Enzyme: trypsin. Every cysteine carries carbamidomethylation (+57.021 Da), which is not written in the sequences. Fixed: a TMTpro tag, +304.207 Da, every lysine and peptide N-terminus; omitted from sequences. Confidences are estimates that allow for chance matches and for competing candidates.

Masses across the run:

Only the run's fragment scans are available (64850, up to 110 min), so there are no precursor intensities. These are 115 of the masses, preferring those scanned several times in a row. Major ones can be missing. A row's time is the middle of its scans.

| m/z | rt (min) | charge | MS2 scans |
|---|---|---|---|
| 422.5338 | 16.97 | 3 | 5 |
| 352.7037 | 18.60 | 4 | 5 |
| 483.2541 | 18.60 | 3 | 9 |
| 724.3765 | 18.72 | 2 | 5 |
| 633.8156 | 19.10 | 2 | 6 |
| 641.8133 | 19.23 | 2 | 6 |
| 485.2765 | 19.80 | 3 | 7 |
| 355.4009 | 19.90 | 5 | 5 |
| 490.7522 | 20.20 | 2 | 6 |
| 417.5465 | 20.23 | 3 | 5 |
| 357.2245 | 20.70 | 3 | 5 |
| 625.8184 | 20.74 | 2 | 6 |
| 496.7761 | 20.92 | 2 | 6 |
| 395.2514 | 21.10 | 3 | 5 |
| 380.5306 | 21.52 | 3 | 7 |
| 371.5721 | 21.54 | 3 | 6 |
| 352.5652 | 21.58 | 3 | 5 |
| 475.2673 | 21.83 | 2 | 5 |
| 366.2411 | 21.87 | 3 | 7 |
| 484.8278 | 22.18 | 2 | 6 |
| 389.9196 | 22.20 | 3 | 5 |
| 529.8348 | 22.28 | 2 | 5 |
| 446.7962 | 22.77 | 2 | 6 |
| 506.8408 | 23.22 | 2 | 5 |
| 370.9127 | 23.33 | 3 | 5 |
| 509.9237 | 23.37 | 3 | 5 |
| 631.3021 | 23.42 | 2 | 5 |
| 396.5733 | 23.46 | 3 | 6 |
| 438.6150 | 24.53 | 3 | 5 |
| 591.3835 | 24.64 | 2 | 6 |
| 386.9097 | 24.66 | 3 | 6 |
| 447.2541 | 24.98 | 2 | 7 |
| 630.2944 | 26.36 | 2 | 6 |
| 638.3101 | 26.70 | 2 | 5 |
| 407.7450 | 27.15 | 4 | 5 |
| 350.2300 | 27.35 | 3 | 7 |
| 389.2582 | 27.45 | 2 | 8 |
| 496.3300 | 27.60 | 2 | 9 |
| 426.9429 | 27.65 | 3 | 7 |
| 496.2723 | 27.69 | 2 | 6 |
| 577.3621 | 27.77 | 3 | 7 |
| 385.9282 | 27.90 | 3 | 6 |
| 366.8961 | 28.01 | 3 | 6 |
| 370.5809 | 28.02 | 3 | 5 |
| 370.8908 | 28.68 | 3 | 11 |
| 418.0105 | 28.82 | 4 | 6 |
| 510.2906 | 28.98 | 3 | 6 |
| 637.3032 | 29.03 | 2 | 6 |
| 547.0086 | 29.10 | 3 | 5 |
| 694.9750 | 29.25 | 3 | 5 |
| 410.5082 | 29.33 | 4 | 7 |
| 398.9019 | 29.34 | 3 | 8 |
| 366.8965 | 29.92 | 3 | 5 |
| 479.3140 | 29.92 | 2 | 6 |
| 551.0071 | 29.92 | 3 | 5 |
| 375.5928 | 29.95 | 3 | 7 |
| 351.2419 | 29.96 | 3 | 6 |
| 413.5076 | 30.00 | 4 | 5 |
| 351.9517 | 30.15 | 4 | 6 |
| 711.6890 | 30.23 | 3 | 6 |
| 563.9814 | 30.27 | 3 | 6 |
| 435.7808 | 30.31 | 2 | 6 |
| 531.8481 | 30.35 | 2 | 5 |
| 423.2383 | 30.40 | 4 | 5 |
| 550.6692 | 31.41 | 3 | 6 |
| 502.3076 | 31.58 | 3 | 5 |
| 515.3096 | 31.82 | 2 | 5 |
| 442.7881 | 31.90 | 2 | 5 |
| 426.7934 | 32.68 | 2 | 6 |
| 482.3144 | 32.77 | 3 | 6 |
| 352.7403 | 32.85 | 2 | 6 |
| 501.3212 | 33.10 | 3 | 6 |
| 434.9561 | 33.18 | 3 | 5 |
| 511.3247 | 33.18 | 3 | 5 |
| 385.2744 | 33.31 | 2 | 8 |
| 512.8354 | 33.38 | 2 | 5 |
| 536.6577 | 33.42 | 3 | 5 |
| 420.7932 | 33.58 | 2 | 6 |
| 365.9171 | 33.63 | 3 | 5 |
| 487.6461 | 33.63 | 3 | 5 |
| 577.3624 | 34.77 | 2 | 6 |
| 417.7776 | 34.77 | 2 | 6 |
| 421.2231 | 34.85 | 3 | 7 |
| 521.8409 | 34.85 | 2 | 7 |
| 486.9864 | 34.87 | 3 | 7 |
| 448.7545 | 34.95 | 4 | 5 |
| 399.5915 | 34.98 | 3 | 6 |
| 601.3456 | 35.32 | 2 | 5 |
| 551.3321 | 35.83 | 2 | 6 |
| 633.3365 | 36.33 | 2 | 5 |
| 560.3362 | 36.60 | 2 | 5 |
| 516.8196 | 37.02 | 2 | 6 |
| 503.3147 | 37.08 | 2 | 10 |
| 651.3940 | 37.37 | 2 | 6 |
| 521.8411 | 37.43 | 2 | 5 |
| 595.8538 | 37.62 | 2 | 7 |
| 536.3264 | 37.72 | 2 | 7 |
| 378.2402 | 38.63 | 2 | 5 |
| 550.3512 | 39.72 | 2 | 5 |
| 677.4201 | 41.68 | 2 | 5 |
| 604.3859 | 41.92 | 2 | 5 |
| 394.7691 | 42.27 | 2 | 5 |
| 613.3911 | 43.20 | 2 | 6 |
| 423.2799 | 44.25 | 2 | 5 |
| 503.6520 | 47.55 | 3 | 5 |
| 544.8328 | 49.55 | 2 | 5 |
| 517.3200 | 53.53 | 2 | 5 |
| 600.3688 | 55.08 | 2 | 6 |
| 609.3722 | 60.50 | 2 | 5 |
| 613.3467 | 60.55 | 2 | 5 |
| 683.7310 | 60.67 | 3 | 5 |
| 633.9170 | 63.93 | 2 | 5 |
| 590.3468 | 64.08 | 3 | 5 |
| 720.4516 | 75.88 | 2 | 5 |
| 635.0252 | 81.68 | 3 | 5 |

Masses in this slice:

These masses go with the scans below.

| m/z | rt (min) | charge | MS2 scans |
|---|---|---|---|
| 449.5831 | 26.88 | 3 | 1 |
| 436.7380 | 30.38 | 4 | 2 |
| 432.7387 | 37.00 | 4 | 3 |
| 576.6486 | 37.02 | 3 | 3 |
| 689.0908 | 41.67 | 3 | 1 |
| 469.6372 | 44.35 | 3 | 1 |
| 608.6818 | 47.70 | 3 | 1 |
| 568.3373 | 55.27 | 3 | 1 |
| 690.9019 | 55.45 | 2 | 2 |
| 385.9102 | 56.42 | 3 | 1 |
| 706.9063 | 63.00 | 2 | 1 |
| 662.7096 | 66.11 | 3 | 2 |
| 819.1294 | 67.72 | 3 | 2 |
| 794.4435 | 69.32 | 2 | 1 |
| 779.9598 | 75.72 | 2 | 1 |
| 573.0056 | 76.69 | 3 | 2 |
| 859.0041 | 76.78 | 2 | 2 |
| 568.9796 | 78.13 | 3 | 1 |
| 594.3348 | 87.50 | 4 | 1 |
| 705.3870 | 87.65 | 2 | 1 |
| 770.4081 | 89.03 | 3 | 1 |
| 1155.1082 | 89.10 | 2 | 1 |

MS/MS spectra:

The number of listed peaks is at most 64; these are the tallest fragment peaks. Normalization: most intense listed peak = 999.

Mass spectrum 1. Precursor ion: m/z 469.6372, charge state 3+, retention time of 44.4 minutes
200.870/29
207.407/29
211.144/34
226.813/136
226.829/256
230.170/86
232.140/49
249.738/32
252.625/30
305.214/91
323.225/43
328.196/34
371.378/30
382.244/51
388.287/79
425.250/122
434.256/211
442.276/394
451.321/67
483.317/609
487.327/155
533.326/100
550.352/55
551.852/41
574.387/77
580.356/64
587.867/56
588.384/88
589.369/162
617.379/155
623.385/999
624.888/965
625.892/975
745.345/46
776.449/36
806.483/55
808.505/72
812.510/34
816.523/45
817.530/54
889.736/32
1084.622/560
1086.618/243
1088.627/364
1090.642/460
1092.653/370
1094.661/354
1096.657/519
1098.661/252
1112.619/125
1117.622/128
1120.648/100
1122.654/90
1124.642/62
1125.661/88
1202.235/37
Annotated peaks:
- 232.140: y2
- 305.214: cleaved tag
- 328.196: y3-NH3
- 425.250: y4-NH3
- 434.256: b1
- 442.276: y4
- 483.317: b3²⁺
- 487.327: y6²⁺
- 533.326: b2
- 588.384: b5²⁺
Rank 1: EVKPLGR (prob. 0.85); none of these (prob. 0.15)

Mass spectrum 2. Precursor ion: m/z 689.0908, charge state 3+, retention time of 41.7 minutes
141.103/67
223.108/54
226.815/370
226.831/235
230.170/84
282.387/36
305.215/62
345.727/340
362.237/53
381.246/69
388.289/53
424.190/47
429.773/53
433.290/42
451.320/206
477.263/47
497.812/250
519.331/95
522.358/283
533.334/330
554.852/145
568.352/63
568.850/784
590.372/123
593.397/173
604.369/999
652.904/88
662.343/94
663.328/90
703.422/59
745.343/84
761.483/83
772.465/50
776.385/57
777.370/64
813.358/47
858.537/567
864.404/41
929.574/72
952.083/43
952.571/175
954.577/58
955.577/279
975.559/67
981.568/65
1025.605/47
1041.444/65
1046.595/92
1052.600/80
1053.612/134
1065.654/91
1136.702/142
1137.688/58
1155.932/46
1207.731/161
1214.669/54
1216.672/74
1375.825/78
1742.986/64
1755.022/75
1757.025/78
Annotated peaks:
- 305.215: cleaved tag
- 345.727: y4²⁺
- 381.246: y5²⁺
- 429.773: y6²⁺
- 433.290: b2²⁺
- 451.320: y1
- 497.812: b3²⁺
- 522.358: y2
- 533.334: b4²⁺
- 568.850: b5²⁺
- 593.397: y3
- 604.369: b6²⁺
- 652.904: b7²⁺
- 761.483: y5
- 772.465: b10²⁺
- 858.537: y6
- 929.574: y7
- 1065.654: b4
- 1136.702: b5
- 1207.731: b6
- 1375.825: b8
Rank 1: KQEAAAPAPAAK (prob. 0.99)

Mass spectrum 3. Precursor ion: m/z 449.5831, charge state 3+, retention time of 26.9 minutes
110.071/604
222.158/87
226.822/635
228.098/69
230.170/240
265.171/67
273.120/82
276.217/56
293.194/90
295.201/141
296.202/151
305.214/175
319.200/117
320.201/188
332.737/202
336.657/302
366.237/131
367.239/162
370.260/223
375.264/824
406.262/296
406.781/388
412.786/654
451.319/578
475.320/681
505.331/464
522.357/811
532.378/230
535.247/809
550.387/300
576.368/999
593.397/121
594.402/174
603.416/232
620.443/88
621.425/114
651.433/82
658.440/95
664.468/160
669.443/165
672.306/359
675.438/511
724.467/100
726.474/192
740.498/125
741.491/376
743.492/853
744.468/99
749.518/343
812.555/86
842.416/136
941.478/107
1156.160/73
Annotated peaks:
- 110.071: Imm-H
- 273.120: y2-NH3
- 305.214: cleaved tag
- 336.657: y6²⁺
- 406.262: b1
- 505.331: b2
- 535.247: y5
- 576.368: b3
- 672.306: y6
- 675.438: b4
- 842.416: y8
- 941.478: y9
Rank 1: TVAVHSSADR (prob. 0.99)

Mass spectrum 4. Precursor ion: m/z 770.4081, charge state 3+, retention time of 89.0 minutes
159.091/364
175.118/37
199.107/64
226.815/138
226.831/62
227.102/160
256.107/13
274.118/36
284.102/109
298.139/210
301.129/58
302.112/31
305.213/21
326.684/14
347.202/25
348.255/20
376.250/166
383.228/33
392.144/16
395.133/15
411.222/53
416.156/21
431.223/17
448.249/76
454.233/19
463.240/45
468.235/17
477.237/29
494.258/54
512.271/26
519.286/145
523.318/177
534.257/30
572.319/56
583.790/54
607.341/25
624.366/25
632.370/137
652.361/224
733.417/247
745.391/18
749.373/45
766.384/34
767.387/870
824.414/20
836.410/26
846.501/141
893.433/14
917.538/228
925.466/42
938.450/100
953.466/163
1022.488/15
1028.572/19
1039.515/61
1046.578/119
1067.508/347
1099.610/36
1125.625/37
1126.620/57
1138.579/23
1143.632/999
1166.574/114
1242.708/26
Annotated peaks:
- 159.091: Imm-W
- 175.118: y1
- 199.107: internal-PE-CO
- 227.102: internal-PE
- 274.118: internal-DW-CO
- 298.139: internal-PEA
- 301.129: internal-WN
- 302.112: internal-DW
- 305.213: cleaved tag
- 347.202: y3
- 348.255: a1
- 376.250: b1
- 392.144: internal-FED
- 411.222: internal-PEAL
- 416.156: internal-DWN
- 431.223: y4-NH3
- 448.249: y4
- 512.271: internal-PEALT
- 519.286: y5
- 523.318: b2
- 572.319: y11²⁺
- 624.366: a3
- 632.370: y6
- 652.361: b3
- 733.417: y7
- 749.373: b4-H2O
- 767.387: b4
- 846.501: y8
- 917.538: y9
- 925.466: a5
- 953.466: b5
- 1028.572: y10-H2O
- 1039.515: a6
- 1046.578: y10
- 1067.508: b6
- 1125.625: y11-H2O
- 1138.579: a7
- 1143.632: y11
- 1166.574: b7
- 1242.708: y12
Rank 1: AFEDWNVPEALTIATTAR (prob. 0.99)

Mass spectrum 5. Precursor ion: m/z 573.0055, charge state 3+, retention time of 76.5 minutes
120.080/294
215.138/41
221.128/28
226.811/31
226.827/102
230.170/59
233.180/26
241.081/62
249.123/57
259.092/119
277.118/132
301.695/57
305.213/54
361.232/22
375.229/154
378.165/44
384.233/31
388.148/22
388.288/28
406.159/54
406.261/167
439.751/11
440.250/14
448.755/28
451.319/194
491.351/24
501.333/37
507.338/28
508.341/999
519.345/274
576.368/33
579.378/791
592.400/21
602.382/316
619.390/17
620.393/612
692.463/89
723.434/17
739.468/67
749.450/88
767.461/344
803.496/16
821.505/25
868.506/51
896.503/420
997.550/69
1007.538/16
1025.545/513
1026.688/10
Annotated peaks:
- 120.080: Imm-F
- 215.138: internal-IT
- 221.128: internal-TF-CO
- 241.081: internal-EE-H2O
- 249.123: internal-TF
- 259.092: internal-EE
- 277.118: internal-FE
- 305.213: cleaved tag
- 378.165: internal-TFE
- 388.148: internal-FEE-H2O
- 406.159: internal-FEE
- 406.261: b1
- 451.319: y1
- 491.351: a2
- 501.333: b2-H2O
- 508.341: y2
- 519.345: b2
- 579.378: y3
- 592.400: a3
- 602.382: b3-H2O
- 620.393: b3
- 692.463: y4
- 739.468: a4
- 749.450: b4-H2O
- 767.461: b4
- 803.496: y5-H2O
- 821.505: y5
- 868.506: a5
- 896.503: b5
- 997.550: a6
- 1007.538: b6-H2O
- 1025.545: b6
Rank 1: TITFEEIAGK (prob. 0.99)

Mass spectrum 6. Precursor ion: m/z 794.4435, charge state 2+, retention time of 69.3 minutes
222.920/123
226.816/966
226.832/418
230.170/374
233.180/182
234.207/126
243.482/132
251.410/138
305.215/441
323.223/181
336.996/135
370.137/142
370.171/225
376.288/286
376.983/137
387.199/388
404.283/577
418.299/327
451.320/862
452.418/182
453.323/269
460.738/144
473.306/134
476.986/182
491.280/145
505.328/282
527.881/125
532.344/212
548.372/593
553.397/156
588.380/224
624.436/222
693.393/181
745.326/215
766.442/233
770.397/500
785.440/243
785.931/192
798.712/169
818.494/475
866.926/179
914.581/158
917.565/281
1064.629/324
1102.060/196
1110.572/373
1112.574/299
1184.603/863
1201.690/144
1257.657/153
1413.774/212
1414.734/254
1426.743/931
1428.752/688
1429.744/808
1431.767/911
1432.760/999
Annotated peaks:
- 305.215: cleaved tag
- 370.171: y3-NH3
- 376.288: a1
- 387.199: y3
- 404.283: b1
- 505.328: b2
- 548.372: a3
- 770.397: y6
- 785.440: parent-H2O²⁺
- 785.931: parent-NH3²⁺
- 818.494: b5
- 917.565: b6
- 1064.629: b7
- 1184.603: y10
- 1201.690: b8
- 1413.774: b10
Rank 1: VTALEVFHPDR (prob. 0.99)

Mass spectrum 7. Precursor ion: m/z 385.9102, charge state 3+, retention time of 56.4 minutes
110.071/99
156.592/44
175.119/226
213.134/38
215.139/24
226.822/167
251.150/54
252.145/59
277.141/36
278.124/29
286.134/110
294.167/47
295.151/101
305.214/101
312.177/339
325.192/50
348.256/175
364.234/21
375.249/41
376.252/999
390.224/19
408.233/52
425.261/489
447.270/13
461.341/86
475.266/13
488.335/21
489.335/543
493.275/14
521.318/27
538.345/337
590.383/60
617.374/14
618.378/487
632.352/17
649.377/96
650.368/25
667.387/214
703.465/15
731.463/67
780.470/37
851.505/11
Annotated peaks:
- 110.071: Imm-H
- 156.592: y2²⁺
- 175.119: y1
- 213.134: y3²⁺
- 251.150: internal-LH
- 294.167: y2-H2O
- 295.151: y2-NH3
- 305.214: cleaved tag
- 312.177: y2
- 325.192: y5-H2O²⁺
- 348.256: a1
- 364.234: internal-LLH
- 376.252: b1
- 408.233: y3-NH3
- 425.261: y3
- 461.341: a2
- 489.335: b2
- 493.275: internal-ELLH
- 521.318: y4-NH3
- 538.345: y4
- 590.383: a3
- 618.378: b3
- 649.377: y5-H2O
- 667.387: y5
- 703.465: a4
- 731.463: b4
- 780.470: y6
Rank 1: AIELLHR (prob. 0.99)

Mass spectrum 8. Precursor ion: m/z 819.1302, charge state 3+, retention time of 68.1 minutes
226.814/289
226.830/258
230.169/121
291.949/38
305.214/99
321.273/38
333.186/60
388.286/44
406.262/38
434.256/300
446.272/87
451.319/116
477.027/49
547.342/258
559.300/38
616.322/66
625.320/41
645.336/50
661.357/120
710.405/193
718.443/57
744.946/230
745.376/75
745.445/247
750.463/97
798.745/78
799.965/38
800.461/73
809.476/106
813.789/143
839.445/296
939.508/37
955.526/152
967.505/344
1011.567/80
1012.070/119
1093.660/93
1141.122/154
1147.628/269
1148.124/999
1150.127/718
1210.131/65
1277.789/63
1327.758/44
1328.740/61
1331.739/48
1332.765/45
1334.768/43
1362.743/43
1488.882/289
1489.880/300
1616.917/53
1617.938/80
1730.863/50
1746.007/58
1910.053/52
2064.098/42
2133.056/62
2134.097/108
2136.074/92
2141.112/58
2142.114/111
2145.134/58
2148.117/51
Annotated peaks:
- 305.214: cleaved tag
- 333.186: y3
- 406.262: a1
- 434.256: b1
- 446.272: y4
- 547.342: b2
- 661.357: y6
- 710.405: b3
- 744.946: y11²⁺
- 745.445: y11²⁺ M+1
- 799.965: y12-H2O²⁺
- 800.461: y12-NH3²⁺
- 839.445: b4
- 939.508: a5
- 967.505: b5
- 1011.567: y15²⁺
- 1012.070: y15²⁺ M+1
- 1093.660: y7
- 1141.122: b15²⁺
- 1277.789: y9
- 1488.882: y11
- 1489.880: y11 M+1
Rank 1: EIYEQPNAIKNTLTGR (prob. 0.99)

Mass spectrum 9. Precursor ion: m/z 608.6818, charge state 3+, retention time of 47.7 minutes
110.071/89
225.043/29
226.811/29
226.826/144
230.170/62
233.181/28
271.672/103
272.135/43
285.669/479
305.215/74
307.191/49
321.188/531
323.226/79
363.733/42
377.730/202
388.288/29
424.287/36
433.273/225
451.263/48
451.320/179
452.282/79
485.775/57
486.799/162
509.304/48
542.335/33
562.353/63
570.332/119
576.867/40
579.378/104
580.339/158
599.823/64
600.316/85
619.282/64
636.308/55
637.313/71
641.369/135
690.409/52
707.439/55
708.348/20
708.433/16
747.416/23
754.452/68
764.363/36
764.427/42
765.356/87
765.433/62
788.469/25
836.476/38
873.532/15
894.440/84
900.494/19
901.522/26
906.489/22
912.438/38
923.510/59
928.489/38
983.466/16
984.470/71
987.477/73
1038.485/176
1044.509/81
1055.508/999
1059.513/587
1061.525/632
Annotated peaks:
- 110.071: Imm-H
- 285.669: b2²⁺
- 305.215: cleaved tag
- 321.188: b3²⁺
- 377.730: b4²⁺
- 433.273: b1
- 451.263: b5²⁺
- 451.320: y1
- 485.775: b6-H2O²⁺
- 542.335: a2
- 562.353: y2-NH3
- 570.332: b2
- 579.378: y2
- 641.369: b3
- 690.409: y3-NH3
- 707.439: y3
- 754.452: b4
- 836.476: y4
- 873.532: a5
- 901.522: b5
- 906.489: y5-NH3
- 923.510: y5
Rank 1: QHALFSEQQK (prob. 0.99)

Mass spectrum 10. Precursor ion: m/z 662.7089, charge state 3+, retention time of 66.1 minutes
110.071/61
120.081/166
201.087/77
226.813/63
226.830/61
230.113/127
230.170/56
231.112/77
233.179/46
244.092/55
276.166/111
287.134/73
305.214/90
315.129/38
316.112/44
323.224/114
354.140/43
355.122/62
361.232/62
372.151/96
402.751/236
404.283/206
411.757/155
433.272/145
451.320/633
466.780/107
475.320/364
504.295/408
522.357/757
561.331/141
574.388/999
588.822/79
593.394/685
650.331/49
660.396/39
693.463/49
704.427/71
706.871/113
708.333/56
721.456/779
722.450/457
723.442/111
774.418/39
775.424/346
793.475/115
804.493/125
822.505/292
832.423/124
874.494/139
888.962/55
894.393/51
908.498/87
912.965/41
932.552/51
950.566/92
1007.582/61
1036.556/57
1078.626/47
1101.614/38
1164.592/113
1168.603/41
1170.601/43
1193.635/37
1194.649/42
Annotated peaks:
- 120.081: Imm-F
- 201.087: internal-AE
- 230.113: internal-TQ
- 244.092: internal-GAN[+0.9840]
- 287.134: internal-TQG
- 305.214: cleaved tag
- 315.129: internal-GAN[+0.9840]A
- 316.112: internal-N[+0.9840]AE
- 372.151: internal-QGAN[+0.9840]
- 404.283: b1
- 451.320: y1
- 475.320: b2
- 522.357: y2
- 574.388: b3
- 593.394: y3
- 693.463: a4
- 704.427: y4-H2O
- 706.871: y11²⁺
- 721.456: b4
- 793.475: y5
- 804.493: b5-H2O
- 822.505: b5
- 908.498: y6
- 932.552: b6-H2O
- 950.566: b6
- 1007.582: b7
- 1036.556: y8
- 1078.626: b8
Rank 1: VAVFTQGAN[+0.9840]AEAAK (prob. 0.99)

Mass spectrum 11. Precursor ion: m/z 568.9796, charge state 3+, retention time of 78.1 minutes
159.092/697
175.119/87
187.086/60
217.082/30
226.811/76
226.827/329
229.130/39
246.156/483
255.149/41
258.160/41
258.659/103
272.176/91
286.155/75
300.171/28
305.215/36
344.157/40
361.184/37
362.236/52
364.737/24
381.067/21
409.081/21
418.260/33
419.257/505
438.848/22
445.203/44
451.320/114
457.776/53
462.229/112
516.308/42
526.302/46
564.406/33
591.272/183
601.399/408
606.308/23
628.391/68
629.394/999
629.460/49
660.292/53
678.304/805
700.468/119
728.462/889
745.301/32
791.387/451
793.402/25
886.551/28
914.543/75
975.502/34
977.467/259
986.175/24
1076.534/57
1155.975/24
Annotated peaks:
- 159.092: Imm-W
- 175.119: y1
- 217.082: internal-SE
- 229.130: y2-NH3
- 246.156: y2
- 258.160: internal-VW-CO
- 272.176: internal-WI-CO
- 286.155: internal-VW
- 300.171: internal-WI
- 305.215: cleaved tag
- 344.157: y3-NH3
- 361.184: y3
- 362.236: b1
- 419.257: b2
- 445.203: y4-NH3
- 462.229: y4
- 516.308: b3
- 591.272: y5
- 601.399: a4
- 629.394: b4
- 660.292: y6-H2O
- 678.304: y6
- 700.468: a5
- 728.462: b5
- 791.387: y7
- 886.551: a6
- 914.543: b6
- 977.467: y8
- 1076.534: y9
Rank 1: GGPIVWISETDAR (prob. 0.99)

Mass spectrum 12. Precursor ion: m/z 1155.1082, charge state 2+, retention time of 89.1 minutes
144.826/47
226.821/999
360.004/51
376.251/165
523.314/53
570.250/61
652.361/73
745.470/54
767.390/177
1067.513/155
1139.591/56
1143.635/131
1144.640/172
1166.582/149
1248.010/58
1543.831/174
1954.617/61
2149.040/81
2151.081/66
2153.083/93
The same neutral mass as scan 4, in a different charge state and at about the same time. Shared peaks include scan 4's b1, b2, b3, b4, b6, b7 and y11.
Annotated peaks:
- 376.251: b1
- 523.314: b2
- 652.361: b3
- 767.390: b4
- 1067.513: b6
- 1143.635: y11
- 1144.640: y11 M+1
- 1166.582: b7
Rank 1: AFEDWNVPEALTIATTAR (prob. 0.90)

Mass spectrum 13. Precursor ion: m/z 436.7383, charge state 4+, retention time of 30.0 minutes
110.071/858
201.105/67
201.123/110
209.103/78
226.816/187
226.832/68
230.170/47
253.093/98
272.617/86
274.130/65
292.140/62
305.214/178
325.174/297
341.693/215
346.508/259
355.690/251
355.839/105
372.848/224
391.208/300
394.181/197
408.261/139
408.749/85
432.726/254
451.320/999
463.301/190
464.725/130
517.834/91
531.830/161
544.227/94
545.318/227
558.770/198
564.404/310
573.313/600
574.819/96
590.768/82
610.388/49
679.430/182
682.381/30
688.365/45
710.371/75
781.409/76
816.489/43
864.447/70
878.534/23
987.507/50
Annotated peaks:
- 110.071: Imm-H
- 209.103: internal-HA
- 253.093: internal-HD
- 305.214: cleaved tag
- 355.690: b3²⁺
- 355.839: b6³⁺
- 391.208: b4²⁺
- 394.181: b7³⁺
- 408.261: a1
- 408.749: y4²⁺
- 451.320: y1
- 464.725: b5²⁺
- 545.318: a2
- 564.404: y2
- 573.313: b2
- 590.768: b7²⁺
- 679.430: y3
- 682.381: a3
- 710.371: b3
- 781.409: b4
- 816.489: y4
- 864.447: b5-CH4SO
Rank 1: MHHAM[+15.9949]HDLK (prob. 0.99)

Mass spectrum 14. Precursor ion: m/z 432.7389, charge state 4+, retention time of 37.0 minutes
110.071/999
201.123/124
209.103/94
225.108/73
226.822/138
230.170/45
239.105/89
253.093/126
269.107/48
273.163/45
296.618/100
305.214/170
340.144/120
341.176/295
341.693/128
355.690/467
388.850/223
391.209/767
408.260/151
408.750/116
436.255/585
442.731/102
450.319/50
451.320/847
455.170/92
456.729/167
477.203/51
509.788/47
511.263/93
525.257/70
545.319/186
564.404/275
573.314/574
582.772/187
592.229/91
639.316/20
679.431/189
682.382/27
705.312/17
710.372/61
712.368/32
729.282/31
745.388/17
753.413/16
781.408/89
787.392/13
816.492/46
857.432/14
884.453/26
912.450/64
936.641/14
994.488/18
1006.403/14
Relative to scan 13, this peptide measures about 16.00 Da lighter. Shared peaks include that scan's b3²⁺, b4, b4²⁺, y1, y2, y3, y4 and y4²⁺. Moved by the same mass, divided by the ion's charge: scan 13's b5²⁺ to 456.729, b7²⁺ to 582.772, b7³⁺ to 388.850.
Annotated peaks:
- 110.071: Imm-H
- 209.103: internal-HA
- 253.093: internal-HD
- 269.107: internal-MH
- 305.214: cleaved tag
- 340.144: internal-HAM
- 355.690: b3²⁺
- 388.850: b7³⁺
- 391.209: b4²⁺
- 408.260: a1
- 408.750: y4²⁺
- 436.255: b1
- 451.320: y1
- 455.170: internal-AMHD
- 456.729: b5²⁺
- 477.203: internal-HHAM
- 509.788: y6²⁺
- 525.257: b6²⁺
- 545.319: a2
- 564.404: y2
- 573.314: b2
- 582.772: b7²⁺
- 639.316: b8²⁺
- 679.431: y3
- 682.382: a3
- 710.372: b3
- 753.413: a4
- 781.408: b4
- 816.492: y4
- 884.453: a5
- 912.450: b5
Rank 1: MHHAMHDLK (prob. 0.99)

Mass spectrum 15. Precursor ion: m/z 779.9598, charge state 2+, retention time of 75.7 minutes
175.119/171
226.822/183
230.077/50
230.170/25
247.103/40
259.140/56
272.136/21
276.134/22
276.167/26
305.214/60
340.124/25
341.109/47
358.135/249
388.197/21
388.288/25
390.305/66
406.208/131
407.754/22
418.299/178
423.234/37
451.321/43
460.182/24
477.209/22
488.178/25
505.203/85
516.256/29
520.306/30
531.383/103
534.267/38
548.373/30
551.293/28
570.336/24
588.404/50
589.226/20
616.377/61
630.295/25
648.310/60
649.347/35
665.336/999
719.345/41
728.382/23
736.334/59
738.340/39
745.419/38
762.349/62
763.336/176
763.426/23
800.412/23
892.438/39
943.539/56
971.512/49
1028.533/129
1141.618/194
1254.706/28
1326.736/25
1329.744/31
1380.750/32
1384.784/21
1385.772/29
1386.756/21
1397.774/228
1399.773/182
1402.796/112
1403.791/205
Annotated peaks:
- 175.119: y1
- 272.136: y2-NH3
- 305.214: cleaved tag
- 390.305: a1
- 418.299: b1
- 531.383: b2
- 588.404: b3
- 616.377: y5
- 745.419: y6
- 943.539: b6
- 971.512: y8
- 1028.533: y9
- 1141.618: y10
- 1384.784: b10
Rank 1: ILGPEELTLNR (prob. 0.99)

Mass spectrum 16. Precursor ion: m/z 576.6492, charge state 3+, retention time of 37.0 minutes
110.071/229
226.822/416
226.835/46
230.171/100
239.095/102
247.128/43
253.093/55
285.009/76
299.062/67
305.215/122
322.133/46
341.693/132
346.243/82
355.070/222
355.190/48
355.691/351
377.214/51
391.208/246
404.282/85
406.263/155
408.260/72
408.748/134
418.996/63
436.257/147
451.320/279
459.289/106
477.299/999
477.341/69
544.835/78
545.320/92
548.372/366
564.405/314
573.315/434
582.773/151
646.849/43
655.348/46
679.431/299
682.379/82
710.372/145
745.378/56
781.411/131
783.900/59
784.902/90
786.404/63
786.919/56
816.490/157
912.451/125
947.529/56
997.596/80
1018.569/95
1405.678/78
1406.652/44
The same neutral mass as scan 14, in a different charge state and at about the same time. The peaks in common include scan 14's b4²⁺, b5, b7²⁺, y1, y2, y3, y4 and y4²⁺.
Annotated peaks:
- 110.071: Imm-H
- 253.093: internal-HD
- 305.215: cleaved tag
- 355.691: b3²⁺
- 391.208: b4²⁺
- 408.260: a1
- 408.748: y4²⁺
- 436.257: b1
- 451.320: y1
- 545.320: a2
- 564.405: y2
- 573.315: b2
- 582.773: b7²⁺
- 646.849: y8²⁺
- 679.431: y3
- 682.379: a3
- 710.372: b3
- 781.411: b4
- 816.490: y4
- 912.451: b5
- 947.529: y5
- 1018.569: y6
Rank 1: MHHAMHDLK (prob. 0.99)

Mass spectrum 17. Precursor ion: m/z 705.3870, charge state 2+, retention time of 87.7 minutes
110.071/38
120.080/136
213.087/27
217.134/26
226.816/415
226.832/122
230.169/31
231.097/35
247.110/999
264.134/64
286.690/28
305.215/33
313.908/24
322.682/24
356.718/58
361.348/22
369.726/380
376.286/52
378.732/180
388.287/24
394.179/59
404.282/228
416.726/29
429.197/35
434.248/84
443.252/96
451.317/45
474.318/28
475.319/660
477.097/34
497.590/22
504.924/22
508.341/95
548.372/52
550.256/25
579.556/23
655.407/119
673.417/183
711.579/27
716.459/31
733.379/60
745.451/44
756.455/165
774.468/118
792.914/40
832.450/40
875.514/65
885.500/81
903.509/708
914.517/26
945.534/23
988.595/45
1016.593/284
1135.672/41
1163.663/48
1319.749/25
Annotated peaks:
- 120.080: Imm-F
- 213.087: internal-TE-H2O
- 231.097: internal-TE
- 247.110: y2
- 305.215: cleaved tag
- 376.286: a1
- 394.179: y3
- 404.282: b1
- 429.197: internal-PTTE
- 475.319: b2
- 655.407: b4-H2O
- 673.417: b4
- 756.455: b5-H2O
- 774.468: b5
- 875.514: a6
- 885.500: b6-H2O
- 903.509: b6
- 988.595: a7
- 1016.593: b7
- 1135.672: a8
- 1163.663: b8
Rank 1: VAPTTELFPM (prob. 0.99)

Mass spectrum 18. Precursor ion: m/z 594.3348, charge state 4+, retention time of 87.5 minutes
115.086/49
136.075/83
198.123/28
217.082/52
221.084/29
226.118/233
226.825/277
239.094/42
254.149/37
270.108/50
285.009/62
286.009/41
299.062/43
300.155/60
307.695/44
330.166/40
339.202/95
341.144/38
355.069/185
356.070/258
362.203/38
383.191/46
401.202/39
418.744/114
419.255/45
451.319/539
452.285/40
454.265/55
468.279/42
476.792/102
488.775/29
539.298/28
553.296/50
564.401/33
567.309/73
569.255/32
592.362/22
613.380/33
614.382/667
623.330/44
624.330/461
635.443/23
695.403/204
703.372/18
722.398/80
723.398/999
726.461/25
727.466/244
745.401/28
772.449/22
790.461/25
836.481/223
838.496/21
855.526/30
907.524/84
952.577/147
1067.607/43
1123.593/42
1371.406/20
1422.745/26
Annotated peaks:
- 136.075: Imm-Y
- 198.123: internal-PQ-CO
- 217.082: internal-SE
- 226.118: internal-PQ
- 300.155: internal-LAD
- 307.695: y2²⁺
- 330.166: internal-SEL
- 339.202: internal-PQL
- 341.144: internal-DPQ
- 401.202: internal-LASE
- 451.319: y1
- 452.285: b1
- 468.279: y5-NH3²⁺
- 476.792: y5²⁺
- 567.309: b2
- 614.382: y2
- 624.330: b3
- 695.403: a4
- 723.398: b4
- 727.466: y3
- 836.481: b5
- 838.496: y4-NH3
- 855.526: y4
- 907.524: b6
- 952.577: y5
- 1067.607: y6
- 1123.593: b8
- 1422.745: b11
Rank 1: FDGVLASELADPQLYK (prob. 0.99)

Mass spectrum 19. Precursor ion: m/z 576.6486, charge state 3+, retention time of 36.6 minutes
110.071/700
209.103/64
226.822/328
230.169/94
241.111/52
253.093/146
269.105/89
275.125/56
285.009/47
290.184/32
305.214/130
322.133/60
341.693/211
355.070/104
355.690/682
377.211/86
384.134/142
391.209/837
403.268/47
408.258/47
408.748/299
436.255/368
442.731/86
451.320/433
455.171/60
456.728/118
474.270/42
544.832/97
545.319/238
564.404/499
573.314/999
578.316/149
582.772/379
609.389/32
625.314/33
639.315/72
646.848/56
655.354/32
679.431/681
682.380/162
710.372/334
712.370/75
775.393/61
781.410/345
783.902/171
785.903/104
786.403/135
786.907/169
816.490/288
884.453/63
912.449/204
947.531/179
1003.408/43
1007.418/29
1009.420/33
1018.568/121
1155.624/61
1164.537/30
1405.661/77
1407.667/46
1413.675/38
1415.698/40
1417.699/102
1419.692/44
The same precursor as scan 16 and at about the same time. Shared peaks include scan 16's y1, y2, y3, y4, y4²⁺, y5, y6 and y8²⁺.
Annotated peaks:
- 110.071: Imm-H
- 209.103: internal-HA
- 241.111: internal-MH-CO
- 253.093: internal-HD
- 269.105: internal-MH
- 275.125: internal-HH
- 305.214: cleaved tag
- 355.690: b3²⁺
- 384.134: internal-MHD
- 391.209: b4²⁺
- 408.258: a1
- 408.748: y4²⁺
- 436.255: b1
- 451.320: y1
- 455.171: internal-AMHD
- 456.728: b5²⁺
- 474.270: y5²⁺
- 545.319: a2
- 564.404: y2
- 573.314: b2
- 578.316: y7²⁺
- 582.772: b7²⁺
- 639.315: b8²⁺
- 646.848: y8²⁺
- 679.431: y3
- 682.380: a3
- 710.372: b3
- 781.410: b4
- 816.490: y4
- 884.453: a5
- 912.449: b5
- 947.531: y5
- 1018.568: y6
- 1155.624: y7
- 1164.537: b7
Rank 1: MHHAMHDLK (prob. 0.99)

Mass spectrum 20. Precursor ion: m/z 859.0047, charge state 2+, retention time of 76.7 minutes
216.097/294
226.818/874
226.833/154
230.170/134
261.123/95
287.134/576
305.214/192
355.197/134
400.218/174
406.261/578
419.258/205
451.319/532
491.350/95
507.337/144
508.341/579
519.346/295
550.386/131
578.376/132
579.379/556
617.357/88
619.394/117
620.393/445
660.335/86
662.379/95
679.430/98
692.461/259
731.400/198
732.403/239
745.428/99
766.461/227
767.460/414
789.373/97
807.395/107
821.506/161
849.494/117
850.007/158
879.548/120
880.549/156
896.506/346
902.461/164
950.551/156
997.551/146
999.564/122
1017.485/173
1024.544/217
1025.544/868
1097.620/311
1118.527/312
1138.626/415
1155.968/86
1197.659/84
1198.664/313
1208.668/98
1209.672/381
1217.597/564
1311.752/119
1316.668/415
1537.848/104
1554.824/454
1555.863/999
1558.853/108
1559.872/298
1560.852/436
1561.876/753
The same neutral mass as scan 5, at another charge and at about the same time. Shared peaks include scan 5's b4, b5, b6, y1, y2, y3, y4 and y5.
Annotated peaks:
- 305.214: cleaved tag
- 406.261: b1
- 451.319: y1
- 491.350: a2
- 508.341: y2
- 519.346: b2
- 579.379: y3
- 620.393: b3
- 692.461: y4
- 767.460: b4
- 821.506: y5
- 850.007: parent-H2O²⁺
- 896.506: b5
- 950.551: y6
- 997.551: a6
- 1025.544: b6
- 1097.620: y7
- 1138.626: b7
- 1198.664: y8
- 1209.672: b8
- 1311.752: y9
Rank 1: TITFEEIAGK (prob. 0.99)

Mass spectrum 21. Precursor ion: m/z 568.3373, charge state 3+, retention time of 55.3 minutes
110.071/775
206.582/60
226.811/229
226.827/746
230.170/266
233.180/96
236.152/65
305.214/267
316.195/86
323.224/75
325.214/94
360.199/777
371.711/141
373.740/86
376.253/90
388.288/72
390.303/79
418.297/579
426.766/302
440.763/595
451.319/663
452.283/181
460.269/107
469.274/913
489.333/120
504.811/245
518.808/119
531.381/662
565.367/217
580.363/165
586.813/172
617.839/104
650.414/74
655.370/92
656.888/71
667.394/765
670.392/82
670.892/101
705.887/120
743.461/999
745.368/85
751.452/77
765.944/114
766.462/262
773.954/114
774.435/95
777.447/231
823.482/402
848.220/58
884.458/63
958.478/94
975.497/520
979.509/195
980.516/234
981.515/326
Annotated peaks:
- 110.071: Imm-H
- 305.214: cleaved tag
- 390.303: a1
- 418.297: b1
- 440.763: b5²⁺
- 451.319: y1
- 460.269: b6-H2O²⁺
- 469.274: b6²⁺
- 518.808: b7²⁺
- 531.381: b2
- 580.363: y2
- 586.813: y8²⁺
- 617.839: b9-H2O²⁺
- 667.394: y3
- 743.461: b4
- 766.462: y4
- 823.482: y5
Rank 1: LLPDHGVSEK (prob. 0.99)

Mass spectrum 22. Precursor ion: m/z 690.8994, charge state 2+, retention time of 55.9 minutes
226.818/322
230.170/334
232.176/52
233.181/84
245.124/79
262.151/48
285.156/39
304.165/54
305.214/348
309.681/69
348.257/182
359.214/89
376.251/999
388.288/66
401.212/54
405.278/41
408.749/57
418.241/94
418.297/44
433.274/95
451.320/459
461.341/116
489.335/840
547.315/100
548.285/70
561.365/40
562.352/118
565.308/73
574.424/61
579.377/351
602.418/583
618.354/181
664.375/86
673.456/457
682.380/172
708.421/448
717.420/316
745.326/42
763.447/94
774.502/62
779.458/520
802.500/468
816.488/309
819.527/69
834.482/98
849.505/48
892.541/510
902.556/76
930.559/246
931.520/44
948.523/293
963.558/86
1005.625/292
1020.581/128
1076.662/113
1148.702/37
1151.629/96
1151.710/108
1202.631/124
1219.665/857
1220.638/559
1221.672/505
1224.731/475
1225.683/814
Annotated peaks:
- 245.124: y2-NH3
- 262.151: y2
- 305.214: cleaved tag
- 401.212: y4-NH3
- 405.278: a1
- 418.241: y4
- 433.274: b1
- 547.315: b2
- 548.285: y5-NH3
- 565.308: y5
- 618.354: b3
- 664.375: y6
- 682.380: parent-NH3²⁺
- 717.420: b4
- 763.447: y7
- 816.488: b5
- 834.482: y8
- 948.523: y9
- 963.558: b6
- 1020.581: b7
Rank 1: QNAVVFGVSR (prob. 0.99)
Likely co-fragmented peptide: AILAEQK (2+, m/z 690.94): y1 451.320, b2 489.335, y2 579.377, b3 602.418, b4 673.456, y3 708.421, y4 779.458, b5 802.500, y5 892.541, b6 930.559, y6 1005.625

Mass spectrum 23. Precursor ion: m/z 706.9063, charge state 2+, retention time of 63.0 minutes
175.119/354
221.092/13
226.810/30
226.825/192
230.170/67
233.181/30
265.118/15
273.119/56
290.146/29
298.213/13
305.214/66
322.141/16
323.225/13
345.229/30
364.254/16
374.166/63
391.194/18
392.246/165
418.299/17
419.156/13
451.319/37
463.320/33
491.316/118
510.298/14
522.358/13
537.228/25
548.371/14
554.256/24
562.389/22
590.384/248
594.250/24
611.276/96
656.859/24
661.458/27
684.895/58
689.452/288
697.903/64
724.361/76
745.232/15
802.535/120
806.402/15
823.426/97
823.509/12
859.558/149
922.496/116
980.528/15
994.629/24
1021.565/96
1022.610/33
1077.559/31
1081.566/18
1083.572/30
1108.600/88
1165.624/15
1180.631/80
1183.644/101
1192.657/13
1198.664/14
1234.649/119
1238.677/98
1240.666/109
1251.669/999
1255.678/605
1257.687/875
Annotated peaks:
- 175.119: y1
- 273.119: y2-NH3
- 290.146: y2
- 298.213: internal-VVV
- 305.214: cleaved tag
- 322.141: internal-GYT
- 364.254: a1
- 374.166: y3-NH3
- 391.194: y3
- 392.246: b1
- 463.320: a2
- 491.316: b2
- 537.228: y4-NH3
- 554.256: y4
- 562.389: a3
- 590.384: b3
- 594.250: y5-NH3
- 611.276: y5
- 661.458: a4
- 689.452: b4
- 697.903: parent-H2O²⁺
- 724.361: y6
- 802.535: b5
- 806.402: y7-NH3
- 823.426: y7
- 859.558: b6
- 922.496: y8
- 994.629: a7
- 1021.565: y9
- 1022.610: b7
Rank 1: SVVVLGYTDR (prob. 0.99)

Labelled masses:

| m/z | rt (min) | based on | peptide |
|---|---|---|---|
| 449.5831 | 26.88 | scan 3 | TVAVHSSADR |
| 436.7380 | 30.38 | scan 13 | MHHAM[+15.9949]HDLK |
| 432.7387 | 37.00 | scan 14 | MHHAMHDLK |
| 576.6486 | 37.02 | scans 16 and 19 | MHHAMHDLK |
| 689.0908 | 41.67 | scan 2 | KQEAAAPAPAAK |
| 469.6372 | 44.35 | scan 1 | EVKPLGR |
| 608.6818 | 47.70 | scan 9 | QHALFSEQQK |
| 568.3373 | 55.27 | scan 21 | LLPDHGVSEK |
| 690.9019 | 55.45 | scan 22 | QNAVVFGVSR |
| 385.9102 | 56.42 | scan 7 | AIELLHR |
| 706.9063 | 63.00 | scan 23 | SVVVLGYTDR |
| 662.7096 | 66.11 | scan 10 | VAVFTQGAN[+0.9840]AEAAK |
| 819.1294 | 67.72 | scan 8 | EIYEQPNAIKNTLTGR |
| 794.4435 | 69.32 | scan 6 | VTALEVFHPDR |
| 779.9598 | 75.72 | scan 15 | ILGPEELTLNR |
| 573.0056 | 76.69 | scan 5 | TITFEEIAGK |
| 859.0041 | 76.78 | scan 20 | TITFEEIAGK |
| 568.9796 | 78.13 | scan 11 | GGPIVWISETDAR |
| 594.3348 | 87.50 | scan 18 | FDGVLASELADPQLYK |
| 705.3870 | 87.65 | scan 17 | VAPTTELFPM |
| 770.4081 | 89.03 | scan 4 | AFEDWNVPEALTIATTAR |
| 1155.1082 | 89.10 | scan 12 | AFEDWNVPEALTIATTAR |